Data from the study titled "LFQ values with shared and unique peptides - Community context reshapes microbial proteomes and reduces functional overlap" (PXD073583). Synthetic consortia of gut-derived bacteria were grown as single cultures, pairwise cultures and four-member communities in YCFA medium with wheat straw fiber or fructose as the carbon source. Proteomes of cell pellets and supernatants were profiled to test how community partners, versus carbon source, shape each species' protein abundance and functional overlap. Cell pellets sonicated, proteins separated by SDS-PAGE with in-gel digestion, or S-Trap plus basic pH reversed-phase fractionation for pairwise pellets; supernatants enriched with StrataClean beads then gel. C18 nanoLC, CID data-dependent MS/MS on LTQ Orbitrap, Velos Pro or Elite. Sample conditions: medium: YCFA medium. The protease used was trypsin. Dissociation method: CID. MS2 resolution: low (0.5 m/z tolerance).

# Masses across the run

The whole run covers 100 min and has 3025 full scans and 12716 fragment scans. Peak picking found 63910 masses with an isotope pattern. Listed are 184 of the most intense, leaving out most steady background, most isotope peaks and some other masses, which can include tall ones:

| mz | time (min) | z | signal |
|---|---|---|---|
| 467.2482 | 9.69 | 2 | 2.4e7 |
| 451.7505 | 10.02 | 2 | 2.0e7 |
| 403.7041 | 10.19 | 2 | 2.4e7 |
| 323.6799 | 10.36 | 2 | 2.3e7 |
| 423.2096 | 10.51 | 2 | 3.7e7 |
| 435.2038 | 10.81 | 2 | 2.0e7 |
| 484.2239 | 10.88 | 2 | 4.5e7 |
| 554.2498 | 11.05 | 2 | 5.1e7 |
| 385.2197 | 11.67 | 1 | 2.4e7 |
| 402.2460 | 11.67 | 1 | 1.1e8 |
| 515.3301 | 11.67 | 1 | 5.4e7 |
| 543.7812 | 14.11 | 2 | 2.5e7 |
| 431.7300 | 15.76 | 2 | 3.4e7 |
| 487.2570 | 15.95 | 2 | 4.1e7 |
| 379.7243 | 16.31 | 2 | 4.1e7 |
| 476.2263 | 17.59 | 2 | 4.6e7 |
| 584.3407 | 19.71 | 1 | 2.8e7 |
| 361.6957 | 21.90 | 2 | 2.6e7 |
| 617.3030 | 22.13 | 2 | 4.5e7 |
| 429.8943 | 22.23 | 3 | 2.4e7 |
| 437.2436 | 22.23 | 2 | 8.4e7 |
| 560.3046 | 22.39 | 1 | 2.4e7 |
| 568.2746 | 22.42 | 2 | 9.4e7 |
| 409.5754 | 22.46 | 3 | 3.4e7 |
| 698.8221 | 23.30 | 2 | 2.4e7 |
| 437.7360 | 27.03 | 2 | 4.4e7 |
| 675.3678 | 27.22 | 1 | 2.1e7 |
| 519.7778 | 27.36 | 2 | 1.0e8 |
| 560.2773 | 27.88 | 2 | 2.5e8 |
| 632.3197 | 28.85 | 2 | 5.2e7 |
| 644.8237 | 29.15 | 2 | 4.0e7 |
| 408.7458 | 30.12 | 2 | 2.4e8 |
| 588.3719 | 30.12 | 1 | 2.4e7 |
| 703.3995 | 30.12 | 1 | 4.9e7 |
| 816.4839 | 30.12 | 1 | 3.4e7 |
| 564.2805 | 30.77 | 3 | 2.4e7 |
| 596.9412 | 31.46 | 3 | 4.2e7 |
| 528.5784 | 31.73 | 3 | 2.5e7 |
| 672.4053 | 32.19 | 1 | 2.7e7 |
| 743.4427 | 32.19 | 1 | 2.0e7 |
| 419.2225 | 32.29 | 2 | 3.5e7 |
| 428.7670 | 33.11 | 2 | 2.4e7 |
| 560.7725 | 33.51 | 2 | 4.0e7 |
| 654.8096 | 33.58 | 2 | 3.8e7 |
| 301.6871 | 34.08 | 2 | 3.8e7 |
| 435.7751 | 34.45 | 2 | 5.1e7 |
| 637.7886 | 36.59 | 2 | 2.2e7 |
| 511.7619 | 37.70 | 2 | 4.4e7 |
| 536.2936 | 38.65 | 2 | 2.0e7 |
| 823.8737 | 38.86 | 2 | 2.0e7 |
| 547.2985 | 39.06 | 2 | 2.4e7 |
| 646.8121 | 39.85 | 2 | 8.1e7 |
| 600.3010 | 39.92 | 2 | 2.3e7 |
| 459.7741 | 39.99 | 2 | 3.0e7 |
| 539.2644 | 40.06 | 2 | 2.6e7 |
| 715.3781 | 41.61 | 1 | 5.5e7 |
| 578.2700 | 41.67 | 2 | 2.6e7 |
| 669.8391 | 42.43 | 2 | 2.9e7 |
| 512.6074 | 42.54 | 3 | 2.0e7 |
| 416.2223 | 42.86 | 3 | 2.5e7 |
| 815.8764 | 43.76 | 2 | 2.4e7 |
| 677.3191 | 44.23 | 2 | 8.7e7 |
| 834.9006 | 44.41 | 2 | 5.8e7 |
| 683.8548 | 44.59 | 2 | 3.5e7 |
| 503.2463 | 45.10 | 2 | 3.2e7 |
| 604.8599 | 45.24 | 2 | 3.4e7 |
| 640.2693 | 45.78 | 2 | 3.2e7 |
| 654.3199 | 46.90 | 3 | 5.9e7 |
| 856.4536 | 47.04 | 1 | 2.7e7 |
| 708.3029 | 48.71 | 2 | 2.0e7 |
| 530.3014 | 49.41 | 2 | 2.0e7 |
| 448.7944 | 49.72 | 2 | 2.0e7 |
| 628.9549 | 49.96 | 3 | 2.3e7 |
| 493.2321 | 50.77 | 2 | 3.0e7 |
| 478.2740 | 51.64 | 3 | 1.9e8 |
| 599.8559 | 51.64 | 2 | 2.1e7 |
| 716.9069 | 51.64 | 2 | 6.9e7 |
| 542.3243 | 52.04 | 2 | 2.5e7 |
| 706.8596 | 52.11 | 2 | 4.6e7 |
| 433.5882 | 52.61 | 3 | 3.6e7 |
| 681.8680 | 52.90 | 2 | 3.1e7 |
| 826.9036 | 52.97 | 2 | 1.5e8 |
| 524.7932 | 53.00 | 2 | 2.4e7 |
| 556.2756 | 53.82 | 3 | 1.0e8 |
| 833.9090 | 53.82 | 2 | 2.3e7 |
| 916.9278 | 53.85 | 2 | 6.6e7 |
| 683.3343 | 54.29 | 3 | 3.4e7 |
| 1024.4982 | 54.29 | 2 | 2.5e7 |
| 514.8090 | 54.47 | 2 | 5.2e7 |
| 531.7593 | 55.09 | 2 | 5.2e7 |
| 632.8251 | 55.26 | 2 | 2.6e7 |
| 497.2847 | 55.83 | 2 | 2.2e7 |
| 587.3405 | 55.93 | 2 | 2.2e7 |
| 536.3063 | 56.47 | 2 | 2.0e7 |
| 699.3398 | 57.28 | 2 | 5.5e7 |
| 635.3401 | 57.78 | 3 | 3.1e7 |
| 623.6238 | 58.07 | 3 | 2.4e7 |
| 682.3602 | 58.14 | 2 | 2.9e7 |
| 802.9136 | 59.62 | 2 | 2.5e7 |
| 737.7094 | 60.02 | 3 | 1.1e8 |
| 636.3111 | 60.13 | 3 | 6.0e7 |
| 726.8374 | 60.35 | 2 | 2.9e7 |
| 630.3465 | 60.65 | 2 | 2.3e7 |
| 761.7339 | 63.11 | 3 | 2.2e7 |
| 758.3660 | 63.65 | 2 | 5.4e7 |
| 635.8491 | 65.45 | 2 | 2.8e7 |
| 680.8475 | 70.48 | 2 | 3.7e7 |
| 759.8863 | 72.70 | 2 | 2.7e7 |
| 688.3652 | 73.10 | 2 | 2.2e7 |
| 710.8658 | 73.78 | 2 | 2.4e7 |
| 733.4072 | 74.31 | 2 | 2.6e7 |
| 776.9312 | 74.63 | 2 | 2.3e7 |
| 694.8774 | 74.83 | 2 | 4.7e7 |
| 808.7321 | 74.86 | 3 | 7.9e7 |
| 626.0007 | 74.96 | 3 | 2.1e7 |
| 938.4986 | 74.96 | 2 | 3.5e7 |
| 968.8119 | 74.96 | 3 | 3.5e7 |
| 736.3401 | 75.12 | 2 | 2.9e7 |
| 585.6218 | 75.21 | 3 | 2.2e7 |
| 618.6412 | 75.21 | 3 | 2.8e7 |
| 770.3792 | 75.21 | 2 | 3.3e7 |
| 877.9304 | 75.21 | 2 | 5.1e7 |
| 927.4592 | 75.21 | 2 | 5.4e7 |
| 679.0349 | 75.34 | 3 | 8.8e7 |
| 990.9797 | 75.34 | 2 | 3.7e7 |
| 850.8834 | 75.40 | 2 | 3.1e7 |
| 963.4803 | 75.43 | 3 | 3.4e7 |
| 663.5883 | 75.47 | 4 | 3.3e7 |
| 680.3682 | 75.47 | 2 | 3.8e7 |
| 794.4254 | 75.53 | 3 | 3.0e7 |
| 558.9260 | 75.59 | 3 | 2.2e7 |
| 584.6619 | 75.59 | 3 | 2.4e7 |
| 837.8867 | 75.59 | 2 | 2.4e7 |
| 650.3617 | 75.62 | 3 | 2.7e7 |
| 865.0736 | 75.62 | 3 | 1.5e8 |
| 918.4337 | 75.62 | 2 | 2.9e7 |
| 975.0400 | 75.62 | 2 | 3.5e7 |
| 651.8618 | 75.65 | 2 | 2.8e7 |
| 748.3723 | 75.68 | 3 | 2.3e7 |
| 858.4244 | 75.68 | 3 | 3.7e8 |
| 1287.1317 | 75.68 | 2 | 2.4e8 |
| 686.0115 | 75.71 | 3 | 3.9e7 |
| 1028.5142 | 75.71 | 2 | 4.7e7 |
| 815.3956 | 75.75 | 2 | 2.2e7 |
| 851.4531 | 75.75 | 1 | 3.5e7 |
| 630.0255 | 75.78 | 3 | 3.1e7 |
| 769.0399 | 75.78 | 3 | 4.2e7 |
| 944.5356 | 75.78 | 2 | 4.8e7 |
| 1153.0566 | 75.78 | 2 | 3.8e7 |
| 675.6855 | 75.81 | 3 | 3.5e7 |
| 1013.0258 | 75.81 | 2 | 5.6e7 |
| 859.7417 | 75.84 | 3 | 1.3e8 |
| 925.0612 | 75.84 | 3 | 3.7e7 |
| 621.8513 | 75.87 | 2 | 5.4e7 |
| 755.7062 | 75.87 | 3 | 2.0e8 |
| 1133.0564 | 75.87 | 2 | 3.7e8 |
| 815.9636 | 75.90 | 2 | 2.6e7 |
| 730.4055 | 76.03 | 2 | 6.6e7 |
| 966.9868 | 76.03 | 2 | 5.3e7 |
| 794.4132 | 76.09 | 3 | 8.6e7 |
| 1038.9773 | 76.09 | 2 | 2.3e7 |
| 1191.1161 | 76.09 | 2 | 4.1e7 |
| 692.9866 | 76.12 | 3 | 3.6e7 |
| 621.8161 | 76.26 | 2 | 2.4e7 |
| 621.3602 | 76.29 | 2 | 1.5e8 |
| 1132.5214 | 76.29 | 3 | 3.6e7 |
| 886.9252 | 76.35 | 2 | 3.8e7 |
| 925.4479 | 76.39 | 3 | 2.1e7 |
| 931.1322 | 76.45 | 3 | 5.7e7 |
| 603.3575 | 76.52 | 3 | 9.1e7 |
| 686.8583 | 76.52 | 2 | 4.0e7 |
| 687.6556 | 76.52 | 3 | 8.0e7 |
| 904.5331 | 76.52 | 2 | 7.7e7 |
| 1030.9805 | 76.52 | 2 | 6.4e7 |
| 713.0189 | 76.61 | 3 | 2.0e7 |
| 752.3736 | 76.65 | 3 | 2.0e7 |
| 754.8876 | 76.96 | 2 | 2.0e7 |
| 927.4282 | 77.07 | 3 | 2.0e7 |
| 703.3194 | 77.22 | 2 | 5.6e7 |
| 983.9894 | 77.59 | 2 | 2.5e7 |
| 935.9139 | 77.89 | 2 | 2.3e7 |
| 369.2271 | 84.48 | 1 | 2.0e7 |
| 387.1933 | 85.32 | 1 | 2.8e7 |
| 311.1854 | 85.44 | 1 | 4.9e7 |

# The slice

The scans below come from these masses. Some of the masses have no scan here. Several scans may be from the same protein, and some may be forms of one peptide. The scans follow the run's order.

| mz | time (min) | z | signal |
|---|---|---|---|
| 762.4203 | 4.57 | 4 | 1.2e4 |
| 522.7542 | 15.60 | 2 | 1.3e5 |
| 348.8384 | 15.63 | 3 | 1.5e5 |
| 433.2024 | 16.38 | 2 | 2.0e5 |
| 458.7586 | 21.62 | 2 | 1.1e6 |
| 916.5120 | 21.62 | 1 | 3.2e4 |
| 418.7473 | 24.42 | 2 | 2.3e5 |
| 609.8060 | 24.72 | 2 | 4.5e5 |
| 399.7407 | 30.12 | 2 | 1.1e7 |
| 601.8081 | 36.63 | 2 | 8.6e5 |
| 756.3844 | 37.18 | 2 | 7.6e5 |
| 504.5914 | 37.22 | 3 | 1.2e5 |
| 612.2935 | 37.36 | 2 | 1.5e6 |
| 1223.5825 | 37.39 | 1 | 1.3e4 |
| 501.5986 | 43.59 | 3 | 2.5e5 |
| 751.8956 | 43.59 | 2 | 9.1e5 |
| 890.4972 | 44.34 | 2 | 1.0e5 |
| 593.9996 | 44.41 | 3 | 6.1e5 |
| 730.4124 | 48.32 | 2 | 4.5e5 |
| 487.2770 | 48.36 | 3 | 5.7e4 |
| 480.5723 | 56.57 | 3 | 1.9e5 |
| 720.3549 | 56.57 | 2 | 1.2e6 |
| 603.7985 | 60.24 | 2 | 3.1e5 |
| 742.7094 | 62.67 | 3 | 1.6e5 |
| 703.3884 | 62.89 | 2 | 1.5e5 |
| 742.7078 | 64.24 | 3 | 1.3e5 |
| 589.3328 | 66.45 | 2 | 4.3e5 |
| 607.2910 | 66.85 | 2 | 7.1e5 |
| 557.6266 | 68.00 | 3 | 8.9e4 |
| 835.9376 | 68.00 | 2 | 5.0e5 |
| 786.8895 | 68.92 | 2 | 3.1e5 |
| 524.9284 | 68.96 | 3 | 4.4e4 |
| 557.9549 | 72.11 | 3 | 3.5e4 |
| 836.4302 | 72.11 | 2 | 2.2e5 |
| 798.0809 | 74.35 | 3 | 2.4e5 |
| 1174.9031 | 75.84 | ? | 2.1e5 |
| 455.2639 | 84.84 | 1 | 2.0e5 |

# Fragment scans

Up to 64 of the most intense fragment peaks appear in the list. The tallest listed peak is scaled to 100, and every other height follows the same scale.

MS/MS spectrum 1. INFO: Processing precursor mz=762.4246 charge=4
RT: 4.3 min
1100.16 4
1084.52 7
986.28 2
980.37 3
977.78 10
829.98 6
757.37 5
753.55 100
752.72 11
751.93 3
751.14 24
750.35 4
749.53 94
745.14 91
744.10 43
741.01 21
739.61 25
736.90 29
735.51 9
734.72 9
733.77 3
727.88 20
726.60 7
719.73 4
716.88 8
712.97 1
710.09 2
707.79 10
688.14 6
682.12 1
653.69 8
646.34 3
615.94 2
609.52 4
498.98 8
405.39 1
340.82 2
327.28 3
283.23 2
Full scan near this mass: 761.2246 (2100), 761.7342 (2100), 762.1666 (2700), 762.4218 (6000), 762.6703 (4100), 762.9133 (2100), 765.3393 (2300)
Ranking: no confident match

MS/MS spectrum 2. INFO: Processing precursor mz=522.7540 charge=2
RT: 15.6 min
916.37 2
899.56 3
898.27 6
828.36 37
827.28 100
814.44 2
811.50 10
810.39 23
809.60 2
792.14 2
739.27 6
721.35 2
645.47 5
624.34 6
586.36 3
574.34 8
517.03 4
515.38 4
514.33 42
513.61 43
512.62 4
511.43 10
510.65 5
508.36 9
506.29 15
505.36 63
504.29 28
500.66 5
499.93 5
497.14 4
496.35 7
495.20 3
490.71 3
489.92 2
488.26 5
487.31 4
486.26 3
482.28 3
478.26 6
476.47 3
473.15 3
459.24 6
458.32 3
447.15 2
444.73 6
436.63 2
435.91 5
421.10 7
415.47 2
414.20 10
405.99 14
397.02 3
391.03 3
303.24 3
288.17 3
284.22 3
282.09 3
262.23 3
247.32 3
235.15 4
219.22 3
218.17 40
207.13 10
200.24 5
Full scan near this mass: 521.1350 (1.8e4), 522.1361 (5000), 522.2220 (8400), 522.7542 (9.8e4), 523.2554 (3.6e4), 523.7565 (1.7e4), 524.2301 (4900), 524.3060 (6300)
Ranking:
- AYADKYDAK (prob. 99%)
From: L-fucose isomerase (SAMN02745229_03250, A0A1M6BYV3, Butyrivibrio fibrisolvens)
Annotation: 207.13 (a2+); 218.17 (y2+); 235.15 (b2+); 288.17 (b3-H2O+); 405.99 (y7++); 414.20 (b7++); 421.10 (b4+); 513.61 (precursor-H2O++); 624.34 (y5+); 721.35 (y6-H2O+); 739.27 (y6+); 810.39 (y7+); 811.50 (y7+ 13C); 827.28 (b7+); 828.36 (b7+ 13C); 898.27 (b8+)

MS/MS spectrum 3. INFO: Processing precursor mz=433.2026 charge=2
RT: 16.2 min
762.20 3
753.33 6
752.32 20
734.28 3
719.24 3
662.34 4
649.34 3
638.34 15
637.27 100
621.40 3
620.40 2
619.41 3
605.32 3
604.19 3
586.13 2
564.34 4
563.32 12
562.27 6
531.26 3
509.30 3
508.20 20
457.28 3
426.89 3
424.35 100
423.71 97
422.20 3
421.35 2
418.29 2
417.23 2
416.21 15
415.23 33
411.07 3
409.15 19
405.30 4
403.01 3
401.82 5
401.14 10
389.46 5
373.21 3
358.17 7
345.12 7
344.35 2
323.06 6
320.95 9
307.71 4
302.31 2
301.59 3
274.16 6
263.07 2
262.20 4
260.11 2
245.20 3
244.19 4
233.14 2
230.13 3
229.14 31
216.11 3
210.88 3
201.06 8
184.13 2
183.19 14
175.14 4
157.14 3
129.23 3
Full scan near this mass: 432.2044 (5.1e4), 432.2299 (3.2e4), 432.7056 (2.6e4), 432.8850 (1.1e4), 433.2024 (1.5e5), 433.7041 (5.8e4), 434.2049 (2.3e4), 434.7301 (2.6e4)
Ranking:
- LDEVM(ox)DK (prob. 99%)
From: Permease (SAMN02745229_03969, A0A1M6FTV0, Butyrivibrio fibrisolvens)
Annotation: 201.06 (a2+); 229.14 (b2+); 262.20 (y2+); 358.17 (b3+); 409.15 (y3+); 424.35 (precursor-H2O++); 457.28 (b4+); 508.20 (y4+); 509.30 (y4+ 13C); 604.19 (b5+); 637.27 (y5+); 638.34 (y5+ 13C); 719.24 (b6+); 734.28 (y6-H2O+); 752.32 (y6+); 753.33 (y6+ 13C)

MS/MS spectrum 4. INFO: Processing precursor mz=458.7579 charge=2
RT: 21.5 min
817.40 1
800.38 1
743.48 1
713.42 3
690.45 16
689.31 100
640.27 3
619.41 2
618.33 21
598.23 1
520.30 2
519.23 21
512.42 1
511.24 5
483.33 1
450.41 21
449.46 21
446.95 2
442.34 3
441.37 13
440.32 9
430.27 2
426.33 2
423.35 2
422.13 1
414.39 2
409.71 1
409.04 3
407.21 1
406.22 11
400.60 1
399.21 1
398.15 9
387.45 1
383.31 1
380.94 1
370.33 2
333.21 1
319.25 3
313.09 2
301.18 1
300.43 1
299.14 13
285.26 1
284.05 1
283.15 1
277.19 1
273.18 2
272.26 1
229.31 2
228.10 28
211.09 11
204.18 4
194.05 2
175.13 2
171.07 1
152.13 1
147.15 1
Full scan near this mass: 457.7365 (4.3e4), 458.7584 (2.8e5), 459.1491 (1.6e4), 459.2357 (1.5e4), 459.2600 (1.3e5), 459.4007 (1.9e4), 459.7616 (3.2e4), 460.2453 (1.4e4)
Ranking:
- VQAVISDGK (prob. 99%)
From: Multifunctional fusion protein (secD, A0A1M6EX27, Butyrivibrio fibrisolvens)
Annotation: 204.18 (y2+); 211.09 (b2-NH3+); 228.10 (b2+); 299.14 (b3+); 319.25 (y3+); 398.15 (b4+); 399.21 (b4+ 13C); 406.22 (y4+); 407.21 (y4+ 13C); 511.24 (b5+); 512.42 (b5+ 13C); 519.23 (y5+); 520.30 (y5+ 13C); 618.33 (y6+); 619.41 (y6+ 13C); 689.31 (y7+); 690.45 (y7+ 13C); 713.42 (b7+)

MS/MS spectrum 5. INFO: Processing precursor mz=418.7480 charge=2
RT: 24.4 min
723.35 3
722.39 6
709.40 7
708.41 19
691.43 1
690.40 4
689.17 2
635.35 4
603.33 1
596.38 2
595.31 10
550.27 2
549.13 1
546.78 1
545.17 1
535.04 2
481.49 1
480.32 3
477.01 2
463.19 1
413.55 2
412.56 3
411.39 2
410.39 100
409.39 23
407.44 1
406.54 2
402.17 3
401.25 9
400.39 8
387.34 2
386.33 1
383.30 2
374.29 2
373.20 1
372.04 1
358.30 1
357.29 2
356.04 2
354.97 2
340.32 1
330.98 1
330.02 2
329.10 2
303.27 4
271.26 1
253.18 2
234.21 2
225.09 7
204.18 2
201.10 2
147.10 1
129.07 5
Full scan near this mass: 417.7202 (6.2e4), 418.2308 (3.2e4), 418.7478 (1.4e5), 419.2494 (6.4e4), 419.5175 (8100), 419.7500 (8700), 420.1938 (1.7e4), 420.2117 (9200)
Ranking:
- KIDFVSK (prob. 70%)
From: Multifunctional fusion protein (secD, A0A1M6EX27, Butyrivibrio fibrisolvens), if the peptide is right
Annotation: 129.07 (y1-H2O+); 225.09 (b2-NH3+); 234.21 (y2+); 480.32 (y4+); 481.49 (y4+ 13C); 595.31 (y5+); 596.38 (y5+ 13C); 708.41 (y6+); 709.40 (y6+ 13C)

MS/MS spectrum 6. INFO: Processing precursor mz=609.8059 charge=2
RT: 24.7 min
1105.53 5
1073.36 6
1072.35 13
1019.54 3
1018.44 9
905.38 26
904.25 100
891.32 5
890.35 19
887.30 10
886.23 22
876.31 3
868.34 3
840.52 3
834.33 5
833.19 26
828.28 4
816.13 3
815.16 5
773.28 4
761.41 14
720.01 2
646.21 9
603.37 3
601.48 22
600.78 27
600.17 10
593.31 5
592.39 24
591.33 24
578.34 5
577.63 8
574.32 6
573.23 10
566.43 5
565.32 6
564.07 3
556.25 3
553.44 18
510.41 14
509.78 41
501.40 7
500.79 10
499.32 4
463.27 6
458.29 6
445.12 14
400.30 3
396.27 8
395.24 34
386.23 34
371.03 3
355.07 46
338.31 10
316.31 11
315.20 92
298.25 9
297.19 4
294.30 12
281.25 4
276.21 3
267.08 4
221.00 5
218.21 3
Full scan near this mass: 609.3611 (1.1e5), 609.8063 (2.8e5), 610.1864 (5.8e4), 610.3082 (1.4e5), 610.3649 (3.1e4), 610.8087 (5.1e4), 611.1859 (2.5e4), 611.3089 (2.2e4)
Ranking:
- ISQEDM(ox)IAPAK (prob. 99%)
From: Permease (SAMN02745229_03969, A0A1M6FTV0, Butyrivibrio fibrisolvens)
Annotation: 218.21 (y2+); 297.19 (y3-H2O+); 298.25 (y3-NH3+); 315.20 (y3+); 386.23 (y4+); 458.29 (b4+); 499.32 (y5+); 500.79 (y9-H2O++); 509.78 (y9++); 553.44 (y10++); 556.25 (b5-NH3+); 573.23 (b5+); 600.78 (precursor-H2O++); 646.21 (y6+); 761.41 (y7+); 815.16 (b7-H2O+); 833.19 (b7+); 834.33 (b7+ 13C); 876.31 (a8+); 886.23 (b8-H2O+); 890.35 (y8+); 891.32 (y8+ 13C); 904.25 (b8+); 905.38 (b8+ 13C); 1018.44 (y9+); 1019.54 (y9+ 13C); 1072.35 (b10+); 1073.36 (b10+ 13C); 1105.53 (y10+)

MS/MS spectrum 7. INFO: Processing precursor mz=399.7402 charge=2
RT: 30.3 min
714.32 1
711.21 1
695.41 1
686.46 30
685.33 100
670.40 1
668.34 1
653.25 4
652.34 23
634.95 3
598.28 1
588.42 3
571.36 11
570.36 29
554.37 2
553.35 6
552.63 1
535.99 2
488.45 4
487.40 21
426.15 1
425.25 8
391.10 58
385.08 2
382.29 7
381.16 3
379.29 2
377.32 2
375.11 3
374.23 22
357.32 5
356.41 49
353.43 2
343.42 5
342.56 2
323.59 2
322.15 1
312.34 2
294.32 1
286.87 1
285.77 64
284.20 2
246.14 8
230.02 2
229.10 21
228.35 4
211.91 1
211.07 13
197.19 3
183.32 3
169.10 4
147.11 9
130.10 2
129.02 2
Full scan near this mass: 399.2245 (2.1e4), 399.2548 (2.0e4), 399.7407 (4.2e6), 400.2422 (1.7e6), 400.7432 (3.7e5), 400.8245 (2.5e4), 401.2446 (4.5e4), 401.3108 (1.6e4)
Ranking: no reliable match

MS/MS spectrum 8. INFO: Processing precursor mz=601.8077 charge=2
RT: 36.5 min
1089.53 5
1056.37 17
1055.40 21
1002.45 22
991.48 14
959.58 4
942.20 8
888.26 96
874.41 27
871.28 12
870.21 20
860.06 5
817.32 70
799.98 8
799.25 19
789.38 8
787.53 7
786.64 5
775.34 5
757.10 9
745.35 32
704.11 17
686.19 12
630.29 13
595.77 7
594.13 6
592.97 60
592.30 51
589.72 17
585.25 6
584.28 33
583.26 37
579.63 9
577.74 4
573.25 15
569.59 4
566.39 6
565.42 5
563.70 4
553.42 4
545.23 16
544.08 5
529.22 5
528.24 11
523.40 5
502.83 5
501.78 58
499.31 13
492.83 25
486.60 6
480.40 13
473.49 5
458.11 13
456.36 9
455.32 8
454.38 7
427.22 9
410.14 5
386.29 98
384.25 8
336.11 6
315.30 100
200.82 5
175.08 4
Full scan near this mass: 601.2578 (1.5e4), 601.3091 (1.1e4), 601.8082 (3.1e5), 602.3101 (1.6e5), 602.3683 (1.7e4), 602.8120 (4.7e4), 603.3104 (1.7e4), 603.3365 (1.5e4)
Compared with scan 6, this peptide measures about 16.00 Da lighter. Shared peaks include that scan's b4+, b5+, y3+, y4+ and y5+. Shifted by that mass: that scan's b7+ to 817.32, b8+ to 888.26, y6+ to 630.29, y7+ to 745.35, y8+ to 874.41.
Ranking:
- ISQEDMIAPAK (prob. 99%)
From: Permease (SAMN02745229_03969, A0A1M6FTV0, Butyrivibrio fibrisolvens)
Annotation: 315.30 (y3+); 386.29 (y4+); 458.11 (b4+); 492.83 (y9-H2O++); 499.31 (y5+); 501.78 (y9++); 545.23 (y10++ or a5+); 573.25 (b5+); 592.97 (precursor-H2O++); 630.29 (y6+); 686.19 (b6-H2O+); 704.11 (b6+); 745.35 (y7+); 789.38 (a7+); 799.25 (b7-H2O+); 817.32 (b7+); 874.41 (y8+); 888.26 (b8+); 1002.45 (y9+); 1089.53 (y10+)

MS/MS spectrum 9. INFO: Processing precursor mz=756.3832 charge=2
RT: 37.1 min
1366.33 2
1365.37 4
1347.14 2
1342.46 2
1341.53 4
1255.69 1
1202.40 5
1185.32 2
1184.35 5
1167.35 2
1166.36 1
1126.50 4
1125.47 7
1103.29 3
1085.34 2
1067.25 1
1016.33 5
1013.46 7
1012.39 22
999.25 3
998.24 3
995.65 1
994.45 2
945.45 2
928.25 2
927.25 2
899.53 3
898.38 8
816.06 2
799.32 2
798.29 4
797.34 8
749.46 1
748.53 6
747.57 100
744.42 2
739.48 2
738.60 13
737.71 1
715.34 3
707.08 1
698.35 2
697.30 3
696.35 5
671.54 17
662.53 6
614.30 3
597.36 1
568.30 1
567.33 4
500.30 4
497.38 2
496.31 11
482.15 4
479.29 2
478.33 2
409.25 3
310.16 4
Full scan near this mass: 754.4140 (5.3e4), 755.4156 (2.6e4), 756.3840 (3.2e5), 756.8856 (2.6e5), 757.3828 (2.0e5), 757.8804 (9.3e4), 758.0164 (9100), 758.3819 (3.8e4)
Ranking:
- VASELNTTEASVYK (prob. 99%)
From: Multifunctional fusion protein (secD, A0A1M6EX27, Butyrivibrio fibrisolvens)
Annotation: 310.16 (y2+); 409.25 (y3+); 482.15 (b5-H2O+); 496.31 (y4+); 497.38 (y4+ 13C); 500.30 (b5+); 567.33 (y5+); 568.30 (y5+ 13C); 614.30 (b6+); 671.54 (y12++); 696.35 (y6+); 715.34 (b7+); 747.57 (precursor-H2O++); 797.34 (y7+); 898.38 (y8+); 899.53 (y8+ 13C); 928.25 (b9-NH3+); 945.45 (b9+); 1012.39 (y9+); 1013.46 (y9+ 13C); 1016.33 (b10+); 1103.29 (b11+); 1125.47 (y10+); 1126.50 (y10+ 13C); 1202.40 (b12+); 1341.53 (y12+); 1342.46 (y12+ 13C)

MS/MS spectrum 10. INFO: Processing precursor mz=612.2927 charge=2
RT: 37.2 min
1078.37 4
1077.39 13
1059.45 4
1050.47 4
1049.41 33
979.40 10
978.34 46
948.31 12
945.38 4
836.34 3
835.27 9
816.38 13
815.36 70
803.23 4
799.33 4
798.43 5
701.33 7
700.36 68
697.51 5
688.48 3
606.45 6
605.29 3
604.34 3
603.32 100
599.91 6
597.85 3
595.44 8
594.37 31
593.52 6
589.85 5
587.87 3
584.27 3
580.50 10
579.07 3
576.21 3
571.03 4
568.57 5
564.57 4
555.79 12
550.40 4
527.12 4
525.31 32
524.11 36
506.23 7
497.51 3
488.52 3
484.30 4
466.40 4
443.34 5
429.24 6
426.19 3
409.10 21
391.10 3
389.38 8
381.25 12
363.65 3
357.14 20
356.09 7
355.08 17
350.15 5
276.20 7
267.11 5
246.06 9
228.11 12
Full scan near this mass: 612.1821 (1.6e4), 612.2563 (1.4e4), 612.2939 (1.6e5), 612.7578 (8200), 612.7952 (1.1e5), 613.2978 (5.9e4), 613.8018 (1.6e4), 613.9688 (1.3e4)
Ranking:
- SSAYDPDVIEK (prob. 99%)
From: Permease (SAMN02745229_03969, A0A1M6FTV0, Butyrivibrio fibrisolvens)
Annotation: 228.11 (b3-H2O+); 246.06 (b3+); 276.20 (y2+); 381.25 (a4+); 391.10 (b4-H2O+); 409.10 (b4+); 524.11 (b5+); 700.36 (y6+); 701.33 (y6+ 13C); 815.36 (y7+); 816.38 (y7+ 13C); 835.27 (b8+); 836.34 (b8+ 13C); 948.31 (b9+); 978.34 (y8+); 979.40 (y8+ 13C); 1049.41 (y9+); 1050.47 (y9+ 13C); 1059.45 (b10-H2O+); 1077.39 (b10+); 1078.37 (b10+ 13C)

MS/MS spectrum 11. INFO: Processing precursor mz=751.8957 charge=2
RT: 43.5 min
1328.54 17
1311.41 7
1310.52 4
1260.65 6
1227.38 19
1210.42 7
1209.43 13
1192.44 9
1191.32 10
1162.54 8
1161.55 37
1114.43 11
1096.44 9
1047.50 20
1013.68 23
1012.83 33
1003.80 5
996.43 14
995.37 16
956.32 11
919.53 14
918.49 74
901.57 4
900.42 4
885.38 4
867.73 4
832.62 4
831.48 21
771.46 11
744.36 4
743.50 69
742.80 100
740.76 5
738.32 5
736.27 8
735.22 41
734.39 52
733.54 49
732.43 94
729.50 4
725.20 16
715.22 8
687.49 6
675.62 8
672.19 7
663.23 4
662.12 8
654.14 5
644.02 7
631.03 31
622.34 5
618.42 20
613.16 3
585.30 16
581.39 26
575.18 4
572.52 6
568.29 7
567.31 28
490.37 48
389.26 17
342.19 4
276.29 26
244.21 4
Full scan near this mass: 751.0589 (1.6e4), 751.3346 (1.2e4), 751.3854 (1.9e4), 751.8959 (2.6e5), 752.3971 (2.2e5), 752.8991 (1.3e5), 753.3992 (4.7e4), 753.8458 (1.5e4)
Ranking:
- ELVNESVNQTLTR (prob. 99%)
From: Multifunctional fusion protein (secD, A0A1M6EX27, Butyrivibrio fibrisolvens)
Annotation: 276.29 (y2+); 342.19 (b3+); 389.26 (y3+); 490.37 (y4+); 567.31 (b5-H2O+); 581.39 (y10++); 585.30 (b5+); 618.42 (y5+); 631.03 (y11++); 672.19 (b6+); 687.49 (y12++); 732.43 (y6+); 733.54 (y6+ 13C); 742.80 (precursor-H2O++); 771.46 (b7+); 831.48 (y7+); 832.62 (y7+ 13C); 885.38 (b8+); 900.42 (y8-H2O+); 901.57 (y8-NH3+); 918.49 (y8+); 919.53 (y8+ 13C); 995.37 (b9-H2O+); 1047.50 (y9+); 1096.44 (b10-H2O+); 1114.43 (b10+); 1161.55 (y10+); 1162.54 (y10+ 13C); 1209.43 (b11-H2O+); 1210.42 (b11-H2O+ 13C); 1227.38 (b11+); 1260.65 (y11+); 1310.52 (b12-H2O+); 1328.54 (b12+)

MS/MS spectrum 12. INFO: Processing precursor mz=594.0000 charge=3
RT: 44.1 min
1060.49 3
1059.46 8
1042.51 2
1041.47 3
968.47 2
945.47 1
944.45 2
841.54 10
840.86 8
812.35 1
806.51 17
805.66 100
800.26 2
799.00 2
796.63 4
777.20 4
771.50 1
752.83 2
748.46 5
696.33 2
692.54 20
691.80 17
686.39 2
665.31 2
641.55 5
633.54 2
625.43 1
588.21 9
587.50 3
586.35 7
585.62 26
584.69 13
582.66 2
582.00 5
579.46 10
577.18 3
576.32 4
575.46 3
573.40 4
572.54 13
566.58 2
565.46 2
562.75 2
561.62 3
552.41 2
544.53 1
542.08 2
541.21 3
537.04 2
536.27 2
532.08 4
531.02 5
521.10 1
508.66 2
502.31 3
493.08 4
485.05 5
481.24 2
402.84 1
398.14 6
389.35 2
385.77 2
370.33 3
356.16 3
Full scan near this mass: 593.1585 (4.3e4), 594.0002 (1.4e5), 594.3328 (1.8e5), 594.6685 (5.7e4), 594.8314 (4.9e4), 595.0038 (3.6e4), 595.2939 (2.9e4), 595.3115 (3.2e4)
Ranking:
- VAGGITTVIPTPEGDKPK (prob. 99%)
From: Permease (SAMN02745229_03969, A0A1M6FTV0, Butyrivibrio fibrisolvens)
Annotation: 398.14 (b5+); 481.24 (b6-H2O+); 485.05 (y9++); 541.21 (y10++); 588.21 (precursor-H2O+++); 641.55 (y12++); 691.80 (y13++); 748.46 (y14++); 777.20 (y15++); 805.66 (y16++); 840.86 (y17++); 968.47 (y9+)

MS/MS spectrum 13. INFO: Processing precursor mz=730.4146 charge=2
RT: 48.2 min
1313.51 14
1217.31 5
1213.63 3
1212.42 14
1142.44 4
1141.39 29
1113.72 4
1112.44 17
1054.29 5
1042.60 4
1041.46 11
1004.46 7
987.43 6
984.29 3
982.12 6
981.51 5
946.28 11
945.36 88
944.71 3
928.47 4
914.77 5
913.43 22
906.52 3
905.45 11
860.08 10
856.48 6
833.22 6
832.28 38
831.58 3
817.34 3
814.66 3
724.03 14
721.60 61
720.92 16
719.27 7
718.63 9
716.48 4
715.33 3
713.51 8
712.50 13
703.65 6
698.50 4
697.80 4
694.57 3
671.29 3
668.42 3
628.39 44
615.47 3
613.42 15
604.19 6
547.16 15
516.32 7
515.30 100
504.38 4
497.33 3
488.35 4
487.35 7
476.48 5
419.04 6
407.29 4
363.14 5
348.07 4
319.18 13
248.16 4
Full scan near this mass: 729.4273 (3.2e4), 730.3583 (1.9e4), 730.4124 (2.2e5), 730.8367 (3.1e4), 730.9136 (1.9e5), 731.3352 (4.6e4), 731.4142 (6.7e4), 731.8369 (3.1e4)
Ranking:
- AYIAQGEVLPVATK (prob. 99%)
From: L-fucose isomerase (SAMN02745229_03250, A0A1M6BYV3, Butyrivibrio fibrisolvens)
Annotation: 248.16 (y2+); 319.18 (y3+); 348.07 (b3+); 419.04 (b4+); 515.30 (y5+); 516.32 (y5+ 13C); 547.16 (b5+); 604.19 (b6+); 613.42 (y12++); 628.39 (y6+); 715.33 (b7-H2O+); 721.60 (precursor-H2O++); 832.28 (b8+); 833.22 (b8+ 13C); 856.48 (y8+); 913.43 (y9+); 928.47 (b9-NH3+); 945.36 (b9+); 946.28 (b9+ 13C); 1041.46 (y10+); 1112.44 (y11+); 1141.39 (b11+); 1142.44 (b11+ 13C); 1212.42 (b12+); 1313.51 (b13+)

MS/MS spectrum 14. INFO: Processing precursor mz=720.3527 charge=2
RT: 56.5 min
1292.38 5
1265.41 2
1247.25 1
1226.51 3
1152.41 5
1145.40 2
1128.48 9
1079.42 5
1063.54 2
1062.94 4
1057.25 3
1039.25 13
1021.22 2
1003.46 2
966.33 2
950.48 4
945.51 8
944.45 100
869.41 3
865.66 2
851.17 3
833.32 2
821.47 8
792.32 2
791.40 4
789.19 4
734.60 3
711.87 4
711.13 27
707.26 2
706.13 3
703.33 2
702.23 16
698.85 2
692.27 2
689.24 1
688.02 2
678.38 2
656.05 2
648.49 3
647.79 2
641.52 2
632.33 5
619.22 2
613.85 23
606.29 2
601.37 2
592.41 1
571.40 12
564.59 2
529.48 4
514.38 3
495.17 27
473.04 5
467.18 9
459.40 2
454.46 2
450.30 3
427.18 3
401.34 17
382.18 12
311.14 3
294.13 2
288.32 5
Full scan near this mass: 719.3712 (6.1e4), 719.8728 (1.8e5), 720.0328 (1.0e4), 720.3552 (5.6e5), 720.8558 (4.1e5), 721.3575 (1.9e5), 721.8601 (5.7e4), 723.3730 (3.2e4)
Ranking:
- ASSDEESYGILLR (prob. 99%)
From: Permease (SAMN02745229_03969, A0A1M6FTV0, Butyrivibrio fibrisolvens)
Annotation: 288.32 (y2+); 401.34 (y3+); 467.18 (y8-H2O++ or y8-NH3++); 514.38 (y4+); 571.40 (y5+); 601.37 (b6-H2O+); 619.22 (b6+); 706.13 (b7+); 711.13 (precursor-H2O++); 734.60 (y6+); 821.47 (y7+); 851.17 (b8-H2O+); 869.41 (b8+); 950.48 (y8+); 1039.25 (b10+); 1079.42 (y9+); 1152.41 (b11+)

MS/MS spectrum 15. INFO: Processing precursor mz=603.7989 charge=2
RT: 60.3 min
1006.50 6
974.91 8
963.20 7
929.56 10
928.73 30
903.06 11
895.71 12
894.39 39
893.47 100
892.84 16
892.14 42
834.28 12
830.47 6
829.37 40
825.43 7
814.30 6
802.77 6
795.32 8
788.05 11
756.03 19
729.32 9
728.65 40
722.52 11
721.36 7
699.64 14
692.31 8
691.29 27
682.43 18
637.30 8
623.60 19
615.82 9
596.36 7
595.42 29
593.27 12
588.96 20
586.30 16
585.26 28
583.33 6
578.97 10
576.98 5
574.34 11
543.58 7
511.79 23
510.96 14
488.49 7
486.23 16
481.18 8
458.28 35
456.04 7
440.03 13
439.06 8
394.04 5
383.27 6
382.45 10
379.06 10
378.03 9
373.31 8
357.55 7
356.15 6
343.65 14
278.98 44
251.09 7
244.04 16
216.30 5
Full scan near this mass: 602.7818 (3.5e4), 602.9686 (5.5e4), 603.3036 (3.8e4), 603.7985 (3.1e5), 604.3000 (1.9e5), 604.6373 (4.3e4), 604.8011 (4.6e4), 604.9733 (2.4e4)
Ranking:
- DYVDIDIEPK (prob. 98%)
From: Phenylalanine--tRNA ligase beta subunit (pheT, A0A1M5ZK44, Butyrivibrio fibrisolvens)
Annotation: 244.04 (y2+); 251.09 (a2+); 278.98 (b2+); 356.15 (y3-NH3+); 373.31 (y3+); 378.03 (b3+); 486.23 (y4+); 583.33 (y5-H2O+); 721.36 (b6+); 829.37 (y7+); 830.47 (y7+ 13C); 834.28 (b7+); 928.73 (y8+); 929.56 (y8+ 13C); 963.20 (b8+)

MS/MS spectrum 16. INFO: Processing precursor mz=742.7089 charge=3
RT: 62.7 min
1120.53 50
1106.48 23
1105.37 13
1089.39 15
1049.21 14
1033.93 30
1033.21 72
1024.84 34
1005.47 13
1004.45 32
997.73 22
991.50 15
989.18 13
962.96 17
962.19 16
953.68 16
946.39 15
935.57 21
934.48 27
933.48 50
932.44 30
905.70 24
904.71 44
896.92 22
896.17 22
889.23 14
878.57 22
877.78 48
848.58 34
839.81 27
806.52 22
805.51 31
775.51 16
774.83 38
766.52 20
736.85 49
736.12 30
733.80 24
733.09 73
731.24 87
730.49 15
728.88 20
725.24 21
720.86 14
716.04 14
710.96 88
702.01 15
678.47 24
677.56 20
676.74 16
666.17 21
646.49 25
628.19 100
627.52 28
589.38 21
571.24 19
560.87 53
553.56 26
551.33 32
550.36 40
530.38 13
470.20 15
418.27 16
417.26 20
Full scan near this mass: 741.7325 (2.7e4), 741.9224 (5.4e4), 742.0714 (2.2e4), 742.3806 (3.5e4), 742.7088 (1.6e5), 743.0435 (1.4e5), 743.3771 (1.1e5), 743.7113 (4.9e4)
Ranking:
- LPSFFATGLNGEGISSSDLNAK via the M+1 peak (prob. 30%)
From: AhpC/TSA family protein (SAMN05216463_12258, A0A1M6XVR9, Xylanibacter ruminicola), if the peptide is right
Annotation: 553.56 (b11++); 560.87 (y11++); 589.38 (y12++); 646.49 (y13++ or b13++); 731.24 (y15++); 991.50 (y10+); 1004.45 (b20++); 1105.37 (b11+); 1120.53 (y11+)

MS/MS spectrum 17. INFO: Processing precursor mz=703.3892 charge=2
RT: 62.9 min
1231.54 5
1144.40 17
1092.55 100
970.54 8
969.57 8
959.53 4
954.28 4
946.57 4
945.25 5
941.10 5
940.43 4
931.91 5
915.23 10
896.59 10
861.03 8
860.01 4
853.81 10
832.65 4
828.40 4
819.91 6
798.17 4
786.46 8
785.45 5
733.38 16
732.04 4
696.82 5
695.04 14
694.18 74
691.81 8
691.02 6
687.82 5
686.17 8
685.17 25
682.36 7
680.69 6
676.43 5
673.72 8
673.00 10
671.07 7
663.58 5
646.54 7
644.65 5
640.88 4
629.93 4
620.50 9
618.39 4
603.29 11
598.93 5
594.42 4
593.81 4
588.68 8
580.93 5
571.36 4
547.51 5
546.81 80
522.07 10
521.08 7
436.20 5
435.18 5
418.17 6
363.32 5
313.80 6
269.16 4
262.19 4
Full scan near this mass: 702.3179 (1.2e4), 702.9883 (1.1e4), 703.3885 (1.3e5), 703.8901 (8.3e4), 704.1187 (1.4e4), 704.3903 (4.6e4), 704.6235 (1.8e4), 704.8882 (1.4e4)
Ranking:
- SLIPYVIEQTSR (prob. 99%)
From: ATP-dependent Clp protease proteolytic subunit (clpP, A0A1M6FKU8, Butyrivibrio fibrisolvens)
Annotation: 262.19 (y2+); 363.32 (y3+); 546.81 (y9++); 603.29 (y5-NH3+ or y10++); 620.50 (y5+); 694.18 (precursor-H2O++); 733.38 (y6+); 786.46 (b7+); 915.23 (b8+); 1092.55 (y9+); 1144.40 (b10+); 1231.54 (b11+)

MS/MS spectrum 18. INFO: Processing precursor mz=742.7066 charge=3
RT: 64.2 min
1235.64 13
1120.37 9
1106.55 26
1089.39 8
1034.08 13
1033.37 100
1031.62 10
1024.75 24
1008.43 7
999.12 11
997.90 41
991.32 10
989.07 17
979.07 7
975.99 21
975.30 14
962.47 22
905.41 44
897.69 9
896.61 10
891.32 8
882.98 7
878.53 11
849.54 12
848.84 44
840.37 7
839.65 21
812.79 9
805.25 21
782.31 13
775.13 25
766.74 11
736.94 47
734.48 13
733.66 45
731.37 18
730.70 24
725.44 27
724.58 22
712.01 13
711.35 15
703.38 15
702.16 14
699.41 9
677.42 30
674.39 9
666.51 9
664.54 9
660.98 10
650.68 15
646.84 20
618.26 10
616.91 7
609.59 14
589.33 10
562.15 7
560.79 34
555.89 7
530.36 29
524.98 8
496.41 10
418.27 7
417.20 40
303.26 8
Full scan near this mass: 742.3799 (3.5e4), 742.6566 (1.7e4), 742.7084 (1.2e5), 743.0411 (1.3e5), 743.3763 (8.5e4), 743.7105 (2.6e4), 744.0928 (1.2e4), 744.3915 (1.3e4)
Ranking:
- LPSFFATGLN(deam)GEGISSSDLNAK (prob. 45%)
From: AhpC/TSA family protein (SAMN05216463_12258, A0A1M6XVR9, Xylanibacter ruminicola), if the peptide is right
Annotation: 417.20 (a4+); 496.41 (y10++); 560.79 (y11++); 589.33 (y12++); 618.26 (b12++); 646.84 (y13++ or b13++); 703.38 (y14++ or b14++); 736.94 (precursor-H2O+++); 782.31 (y16++); 891.32 (b18++ or y18++); 991.32 (y10+); 1008.43 (y20++); 1031.62 (b10-H2O+ or b21-H2O++); 1089.39 (b11-NH3+); 1106.55 (b11+); 1120.37 (y11+); 1235.64 (b12+)

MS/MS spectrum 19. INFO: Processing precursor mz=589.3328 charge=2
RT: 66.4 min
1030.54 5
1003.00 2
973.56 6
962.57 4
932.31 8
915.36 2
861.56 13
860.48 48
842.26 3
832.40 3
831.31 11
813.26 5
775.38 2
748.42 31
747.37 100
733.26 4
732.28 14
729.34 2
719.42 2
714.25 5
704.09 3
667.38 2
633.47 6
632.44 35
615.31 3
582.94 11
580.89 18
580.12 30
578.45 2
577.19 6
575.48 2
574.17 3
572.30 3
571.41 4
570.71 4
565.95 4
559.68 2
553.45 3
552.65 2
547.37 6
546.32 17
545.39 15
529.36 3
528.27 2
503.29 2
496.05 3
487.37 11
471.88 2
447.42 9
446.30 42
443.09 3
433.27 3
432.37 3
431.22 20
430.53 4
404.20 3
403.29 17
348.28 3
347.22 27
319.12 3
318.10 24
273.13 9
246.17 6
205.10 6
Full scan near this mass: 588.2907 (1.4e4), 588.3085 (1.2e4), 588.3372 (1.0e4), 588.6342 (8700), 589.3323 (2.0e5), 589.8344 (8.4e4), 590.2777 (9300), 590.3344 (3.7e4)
Ranking:
- FGLIDSVVTAR (prob. 99%)
From: ATP-dependent Clp protease proteolytic subunit (clpP, A0A1M6FKU8, Butyrivibrio fibrisolvens)
Annotation: 205.10 (b2+); 246.17 (y2+); 273.13 (y5++); 318.10 (b3+); 347.22 (y3+); 403.29 (a4+); 431.22 (b4+); 432.37 (b4+ 13C); 446.30 (y4+); 447.42 (y4+ 13C); 487.37 (y9++); 545.39 (y5+); 546.32 (b5+); 547.37 (b5+ 13C); 580.12 (precursor-H2O++); 632.44 (y6+); 729.34 (y7-H2O+); 732.28 (b7+); 733.26 (b7+ 13C); 747.37 (y7+); 748.42 (y7+ 13C); 860.48 (y8+); 861.56 (y8+ 13C); 973.56 (y9+); 1030.54 (y10+)

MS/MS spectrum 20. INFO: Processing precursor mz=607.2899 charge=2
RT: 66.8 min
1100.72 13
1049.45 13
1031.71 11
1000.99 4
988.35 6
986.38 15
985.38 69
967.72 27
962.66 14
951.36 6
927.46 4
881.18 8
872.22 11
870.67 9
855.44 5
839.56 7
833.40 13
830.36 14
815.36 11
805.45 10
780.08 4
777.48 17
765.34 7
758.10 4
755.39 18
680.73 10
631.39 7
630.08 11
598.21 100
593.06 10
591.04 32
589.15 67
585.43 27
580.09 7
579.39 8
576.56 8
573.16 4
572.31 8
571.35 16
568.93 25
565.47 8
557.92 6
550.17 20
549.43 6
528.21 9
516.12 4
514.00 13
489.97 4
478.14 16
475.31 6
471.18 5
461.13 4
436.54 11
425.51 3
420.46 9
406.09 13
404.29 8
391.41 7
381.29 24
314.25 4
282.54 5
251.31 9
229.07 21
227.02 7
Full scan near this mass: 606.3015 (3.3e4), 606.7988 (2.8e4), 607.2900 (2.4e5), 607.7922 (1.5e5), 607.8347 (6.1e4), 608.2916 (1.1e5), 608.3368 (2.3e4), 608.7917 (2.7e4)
Ranking:
- LDDDGLGFSFK (prob. 95%)
From: 1,4-alpha-glucan branching enzyme GlgB (glgB, A0A1M5ZPA4, Butyrivibrio fibrisolvens)
Annotation: 229.07 (b2+); 381.29 (y3+); 516.12 (b5+); 528.21 (y4+); 585.43 (y5+); 598.21 (precursor-H2O++); 755.39 (y7+); 805.45 (a8+); 815.36 (b8-H2O+); 833.40 (b8+); 870.67 (y8+); 985.38 (y9+); 986.38 (y9+ 13C); 1049.45 (b10-H2O+); 1100.72 (y10+)

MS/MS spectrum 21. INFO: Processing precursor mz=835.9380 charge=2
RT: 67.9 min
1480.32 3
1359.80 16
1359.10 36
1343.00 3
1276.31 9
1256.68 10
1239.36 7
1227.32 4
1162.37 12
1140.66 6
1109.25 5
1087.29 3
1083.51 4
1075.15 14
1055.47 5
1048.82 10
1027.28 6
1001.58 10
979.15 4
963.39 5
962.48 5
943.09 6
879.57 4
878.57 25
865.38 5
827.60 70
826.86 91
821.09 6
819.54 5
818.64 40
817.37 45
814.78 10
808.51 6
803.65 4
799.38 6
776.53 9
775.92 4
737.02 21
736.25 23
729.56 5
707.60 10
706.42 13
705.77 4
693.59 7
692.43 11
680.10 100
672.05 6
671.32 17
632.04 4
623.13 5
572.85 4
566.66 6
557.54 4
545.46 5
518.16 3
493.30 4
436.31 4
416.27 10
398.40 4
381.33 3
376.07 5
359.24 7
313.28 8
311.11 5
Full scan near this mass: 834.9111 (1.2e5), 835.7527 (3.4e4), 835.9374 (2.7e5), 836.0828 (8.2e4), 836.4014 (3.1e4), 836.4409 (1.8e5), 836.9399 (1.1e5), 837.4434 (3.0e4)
Ranking:
- QALPVNGIWFEGPSR (prob. 99%)
From: Permease (SAMN02745229_03969, A0A1M6FTV0, Butyrivibrio fibrisolvens)
Annotation: 313.28 (b3+); 359.24 (y3+); 398.40 (y4-H2O+); 416.27 (y4+); 545.46 (y5+); 680.10 (y12++); 692.43 (y6+); 776.53 (b8-NH3+); 826.86 (precursor-H2O++); 878.57 (y7+); 879.57 (y7+ 13C); 962.48 (b9-NH3+); 1048.82 (y9+); 1162.37 (y10+); 1359.10 (y12+)

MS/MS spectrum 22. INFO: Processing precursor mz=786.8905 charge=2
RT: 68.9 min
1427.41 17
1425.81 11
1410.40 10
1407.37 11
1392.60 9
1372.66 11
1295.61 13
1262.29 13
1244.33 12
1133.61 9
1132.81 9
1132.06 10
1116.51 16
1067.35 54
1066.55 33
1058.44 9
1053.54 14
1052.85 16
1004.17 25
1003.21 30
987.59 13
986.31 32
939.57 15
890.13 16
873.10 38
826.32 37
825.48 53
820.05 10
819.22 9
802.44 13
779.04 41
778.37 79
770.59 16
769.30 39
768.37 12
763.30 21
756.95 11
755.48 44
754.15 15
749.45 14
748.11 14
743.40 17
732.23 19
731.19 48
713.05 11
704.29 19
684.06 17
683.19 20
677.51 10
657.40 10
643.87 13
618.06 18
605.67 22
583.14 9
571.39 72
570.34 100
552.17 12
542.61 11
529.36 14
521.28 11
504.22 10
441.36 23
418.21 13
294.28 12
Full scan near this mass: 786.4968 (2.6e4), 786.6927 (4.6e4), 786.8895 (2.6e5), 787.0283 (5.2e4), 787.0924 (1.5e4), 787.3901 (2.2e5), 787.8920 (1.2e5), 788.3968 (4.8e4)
Ranking:
- YGGNENLAAIEFFK (prob. 99%)
From: 1,4-alpha-glucan branching enzyme GlgB (glgB, A0A1M5ZPA4, Butyrivibrio fibrisolvens)
Annotation: 294.28 (y2+); 441.36 (y3+); 504.22 (b5-NH3+); 521.28 (b5+); 570.34 (y4+); 683.19 (y5+); 778.37 (precursor-H2O++); 802.44 (b8-NH3+); 819.22 (b8+); 825.48 (y7+); 1295.61 (y11+)

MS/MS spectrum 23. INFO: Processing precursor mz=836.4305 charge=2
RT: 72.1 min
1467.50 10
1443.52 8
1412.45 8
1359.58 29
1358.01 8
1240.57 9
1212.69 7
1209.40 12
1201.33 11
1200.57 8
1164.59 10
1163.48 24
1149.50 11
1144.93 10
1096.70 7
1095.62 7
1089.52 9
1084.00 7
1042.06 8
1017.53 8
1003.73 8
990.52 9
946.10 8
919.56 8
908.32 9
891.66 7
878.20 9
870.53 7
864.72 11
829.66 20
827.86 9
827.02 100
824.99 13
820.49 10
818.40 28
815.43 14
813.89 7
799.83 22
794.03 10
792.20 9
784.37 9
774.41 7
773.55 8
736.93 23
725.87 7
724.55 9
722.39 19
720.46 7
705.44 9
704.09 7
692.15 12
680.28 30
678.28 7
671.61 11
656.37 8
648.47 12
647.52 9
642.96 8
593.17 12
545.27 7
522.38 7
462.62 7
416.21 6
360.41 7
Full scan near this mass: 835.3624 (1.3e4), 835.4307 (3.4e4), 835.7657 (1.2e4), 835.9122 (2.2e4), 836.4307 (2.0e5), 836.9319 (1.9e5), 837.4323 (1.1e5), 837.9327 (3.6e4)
Against scan 21, the neutral mass is about 0.99 Da heavier. Recurring here: scan 21's y4+, y5+, y6+, y7+, y12+ and y12++.
Ranking:
- QALPVN(deam)GIWFEGPSR (prob. 95%)
From: Permease (SAMN02745229_03969, A0A1M6FTV0, Butyrivibrio fibrisolvens)
Annotation: 416.21 (y4+); 545.27 (y5+); 680.28 (y12++); 692.15 (y6+); 736.93 (y13++); 827.02 (precursor-H2O++); 878.20 (y7+); 1163.48 (y10+); 1164.59 (y10+ 13C); 1359.58 (y12+)

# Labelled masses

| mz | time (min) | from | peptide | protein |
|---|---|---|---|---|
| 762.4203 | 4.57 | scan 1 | unlabelled | - |
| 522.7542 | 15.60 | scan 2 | AYADKYDAK | L-fucose isomerase (A0A1M6BYV3) |
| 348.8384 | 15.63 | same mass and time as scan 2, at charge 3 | AYADKYDAK | L-fucose isomerase (A0A1M6BYV3) |
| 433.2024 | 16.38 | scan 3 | LDEVM(ox)DK | Permease (A0A1M6FTV0) |
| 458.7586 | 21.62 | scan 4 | VQAVISDGK | secD |
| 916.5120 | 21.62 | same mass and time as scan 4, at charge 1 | VQAVISDGK | secD |
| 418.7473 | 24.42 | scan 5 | KIDFVSK (uncertain) | secD, if the peptide is right |
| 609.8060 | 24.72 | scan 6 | ISQEDM(ox)IAPAK | Permease (A0A1M6FTV0) |
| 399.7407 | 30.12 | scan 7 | unlabelled | - |
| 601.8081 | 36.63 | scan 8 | ISQEDMIAPAK | Permease (A0A1M6FTV0) |
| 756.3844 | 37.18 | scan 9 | VASELNTTEASVYK | secD |
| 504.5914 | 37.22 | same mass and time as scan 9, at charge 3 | VASELNTTEASVYK | secD |
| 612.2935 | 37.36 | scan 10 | SSAYDPDVIEK | Permease (A0A1M6FTV0) |
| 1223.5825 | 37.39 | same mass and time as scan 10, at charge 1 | SSAYDPDVIEK | Permease (A0A1M6FTV0) |
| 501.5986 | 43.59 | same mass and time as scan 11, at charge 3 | ELVNESVNQTLTR | secD |
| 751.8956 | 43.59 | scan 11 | ELVNESVNQTLTR | secD |
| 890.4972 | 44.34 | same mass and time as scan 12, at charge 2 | VAGGITTVIPTPEGDKPK | Permease (A0A1M6FTV0) |
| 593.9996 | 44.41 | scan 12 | VAGGITTVIPTPEGDKPK | Permease (A0A1M6FTV0) |
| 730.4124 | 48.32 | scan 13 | AYIAQGEVLPVATK | L-fucose isomerase (A0A1M6BYV3) |
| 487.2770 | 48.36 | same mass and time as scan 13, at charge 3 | AYIAQGEVLPVATK | L-fucose isomerase (A0A1M6BYV3) |
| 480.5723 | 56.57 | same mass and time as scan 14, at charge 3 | ASSDEESYGILLR | Permease (A0A1M6FTV0) |
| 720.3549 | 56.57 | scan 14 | ASSDEESYGILLR | Permease (A0A1M6FTV0) |
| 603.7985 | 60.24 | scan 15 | DYVDIDIEPK | pheT |
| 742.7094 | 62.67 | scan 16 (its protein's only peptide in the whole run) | LPSFFATGLNGEGISSSDLNAK via the M+1 peak (only a guess) | AhpC/TSA family protein (A0A1M6XVR9), if the peptide is right (rests on one peptide) |
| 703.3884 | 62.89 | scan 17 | SLIPYVIEQTSR | clpP |
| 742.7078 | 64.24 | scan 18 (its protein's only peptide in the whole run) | LPSFFATGLN(deam)GEGISSSDLNAK (only a guess) | AhpC/TSA family protein (A0A1M6XVR9), if the peptide is right (rests on one peptide) |
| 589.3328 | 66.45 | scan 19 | FGLIDSVVTAR | clpP |
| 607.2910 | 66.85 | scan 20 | LDDDGLGFSFK | glgB |
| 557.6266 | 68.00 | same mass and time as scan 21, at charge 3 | QALPVNGIWFEGPSR | Permease (A0A1M6FTV0) |
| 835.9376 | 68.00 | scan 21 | QALPVNGIWFEGPSR | Permease (A0A1M6FTV0) |
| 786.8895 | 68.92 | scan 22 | YGGNENLAAIEFFK | glgB |
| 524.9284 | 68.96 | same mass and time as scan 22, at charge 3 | YGGNENLAAIEFFK | glgB |
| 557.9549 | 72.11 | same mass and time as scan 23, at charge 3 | QALPVN(deam)GIWFEGPSR | Permease (A0A1M6FTV0) |
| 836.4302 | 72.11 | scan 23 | QALPVN(deam)GIWFEGPSR | Permease (A0A1M6FTV0) |
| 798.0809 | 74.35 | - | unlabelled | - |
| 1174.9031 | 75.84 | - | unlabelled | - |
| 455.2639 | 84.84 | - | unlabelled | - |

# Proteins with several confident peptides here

- Scans 2 and 13: 2 peptides of L-fucose isomerase (SAMN02745229_03250, A0A1M6BYV3, Butyrivibrio fibrisolvens). These scans cover residues 34-42 and 409-422 of its 494 residues.
- Scans 3, 6, 8, 10, 12, 14, 21 and 23: 6 peptides of Permease (SAMN02745229_03969, A0A1M6FTV0, Butyrivibrio fibrisolvens). These scans cover residues 71-88, 163-173, 300-306, 356-366, 450-462 and 495-509 of its 587 residues.
- Scans 4, 9 and 11: 3 peptides of Multifunctional fusion protein (secD, A0A1M6EX27, Butyrivibrio fibrisolvens). These scans cover residues 79-92, 227-235 and 686-698 of its 758 residues. Scan 5 may belong here too.
- Scans 17 and 19: 2 peptides of ATP-dependent Clp protease proteolytic subunit (clpP, A0A1M6FKU8, Butyrivibrio fibrisolvens). These scans cover residues 2-13 and 183-193 of its 206 residues.
- Scans 20 and 22: 2 peptides of 1,4-alpha-glucan branching enzyme GlgB (glgB, A0A1M5ZPA4, Butyrivibrio fibrisolvens). These scans cover residues 334-347 and 377-387 of its 722 residues.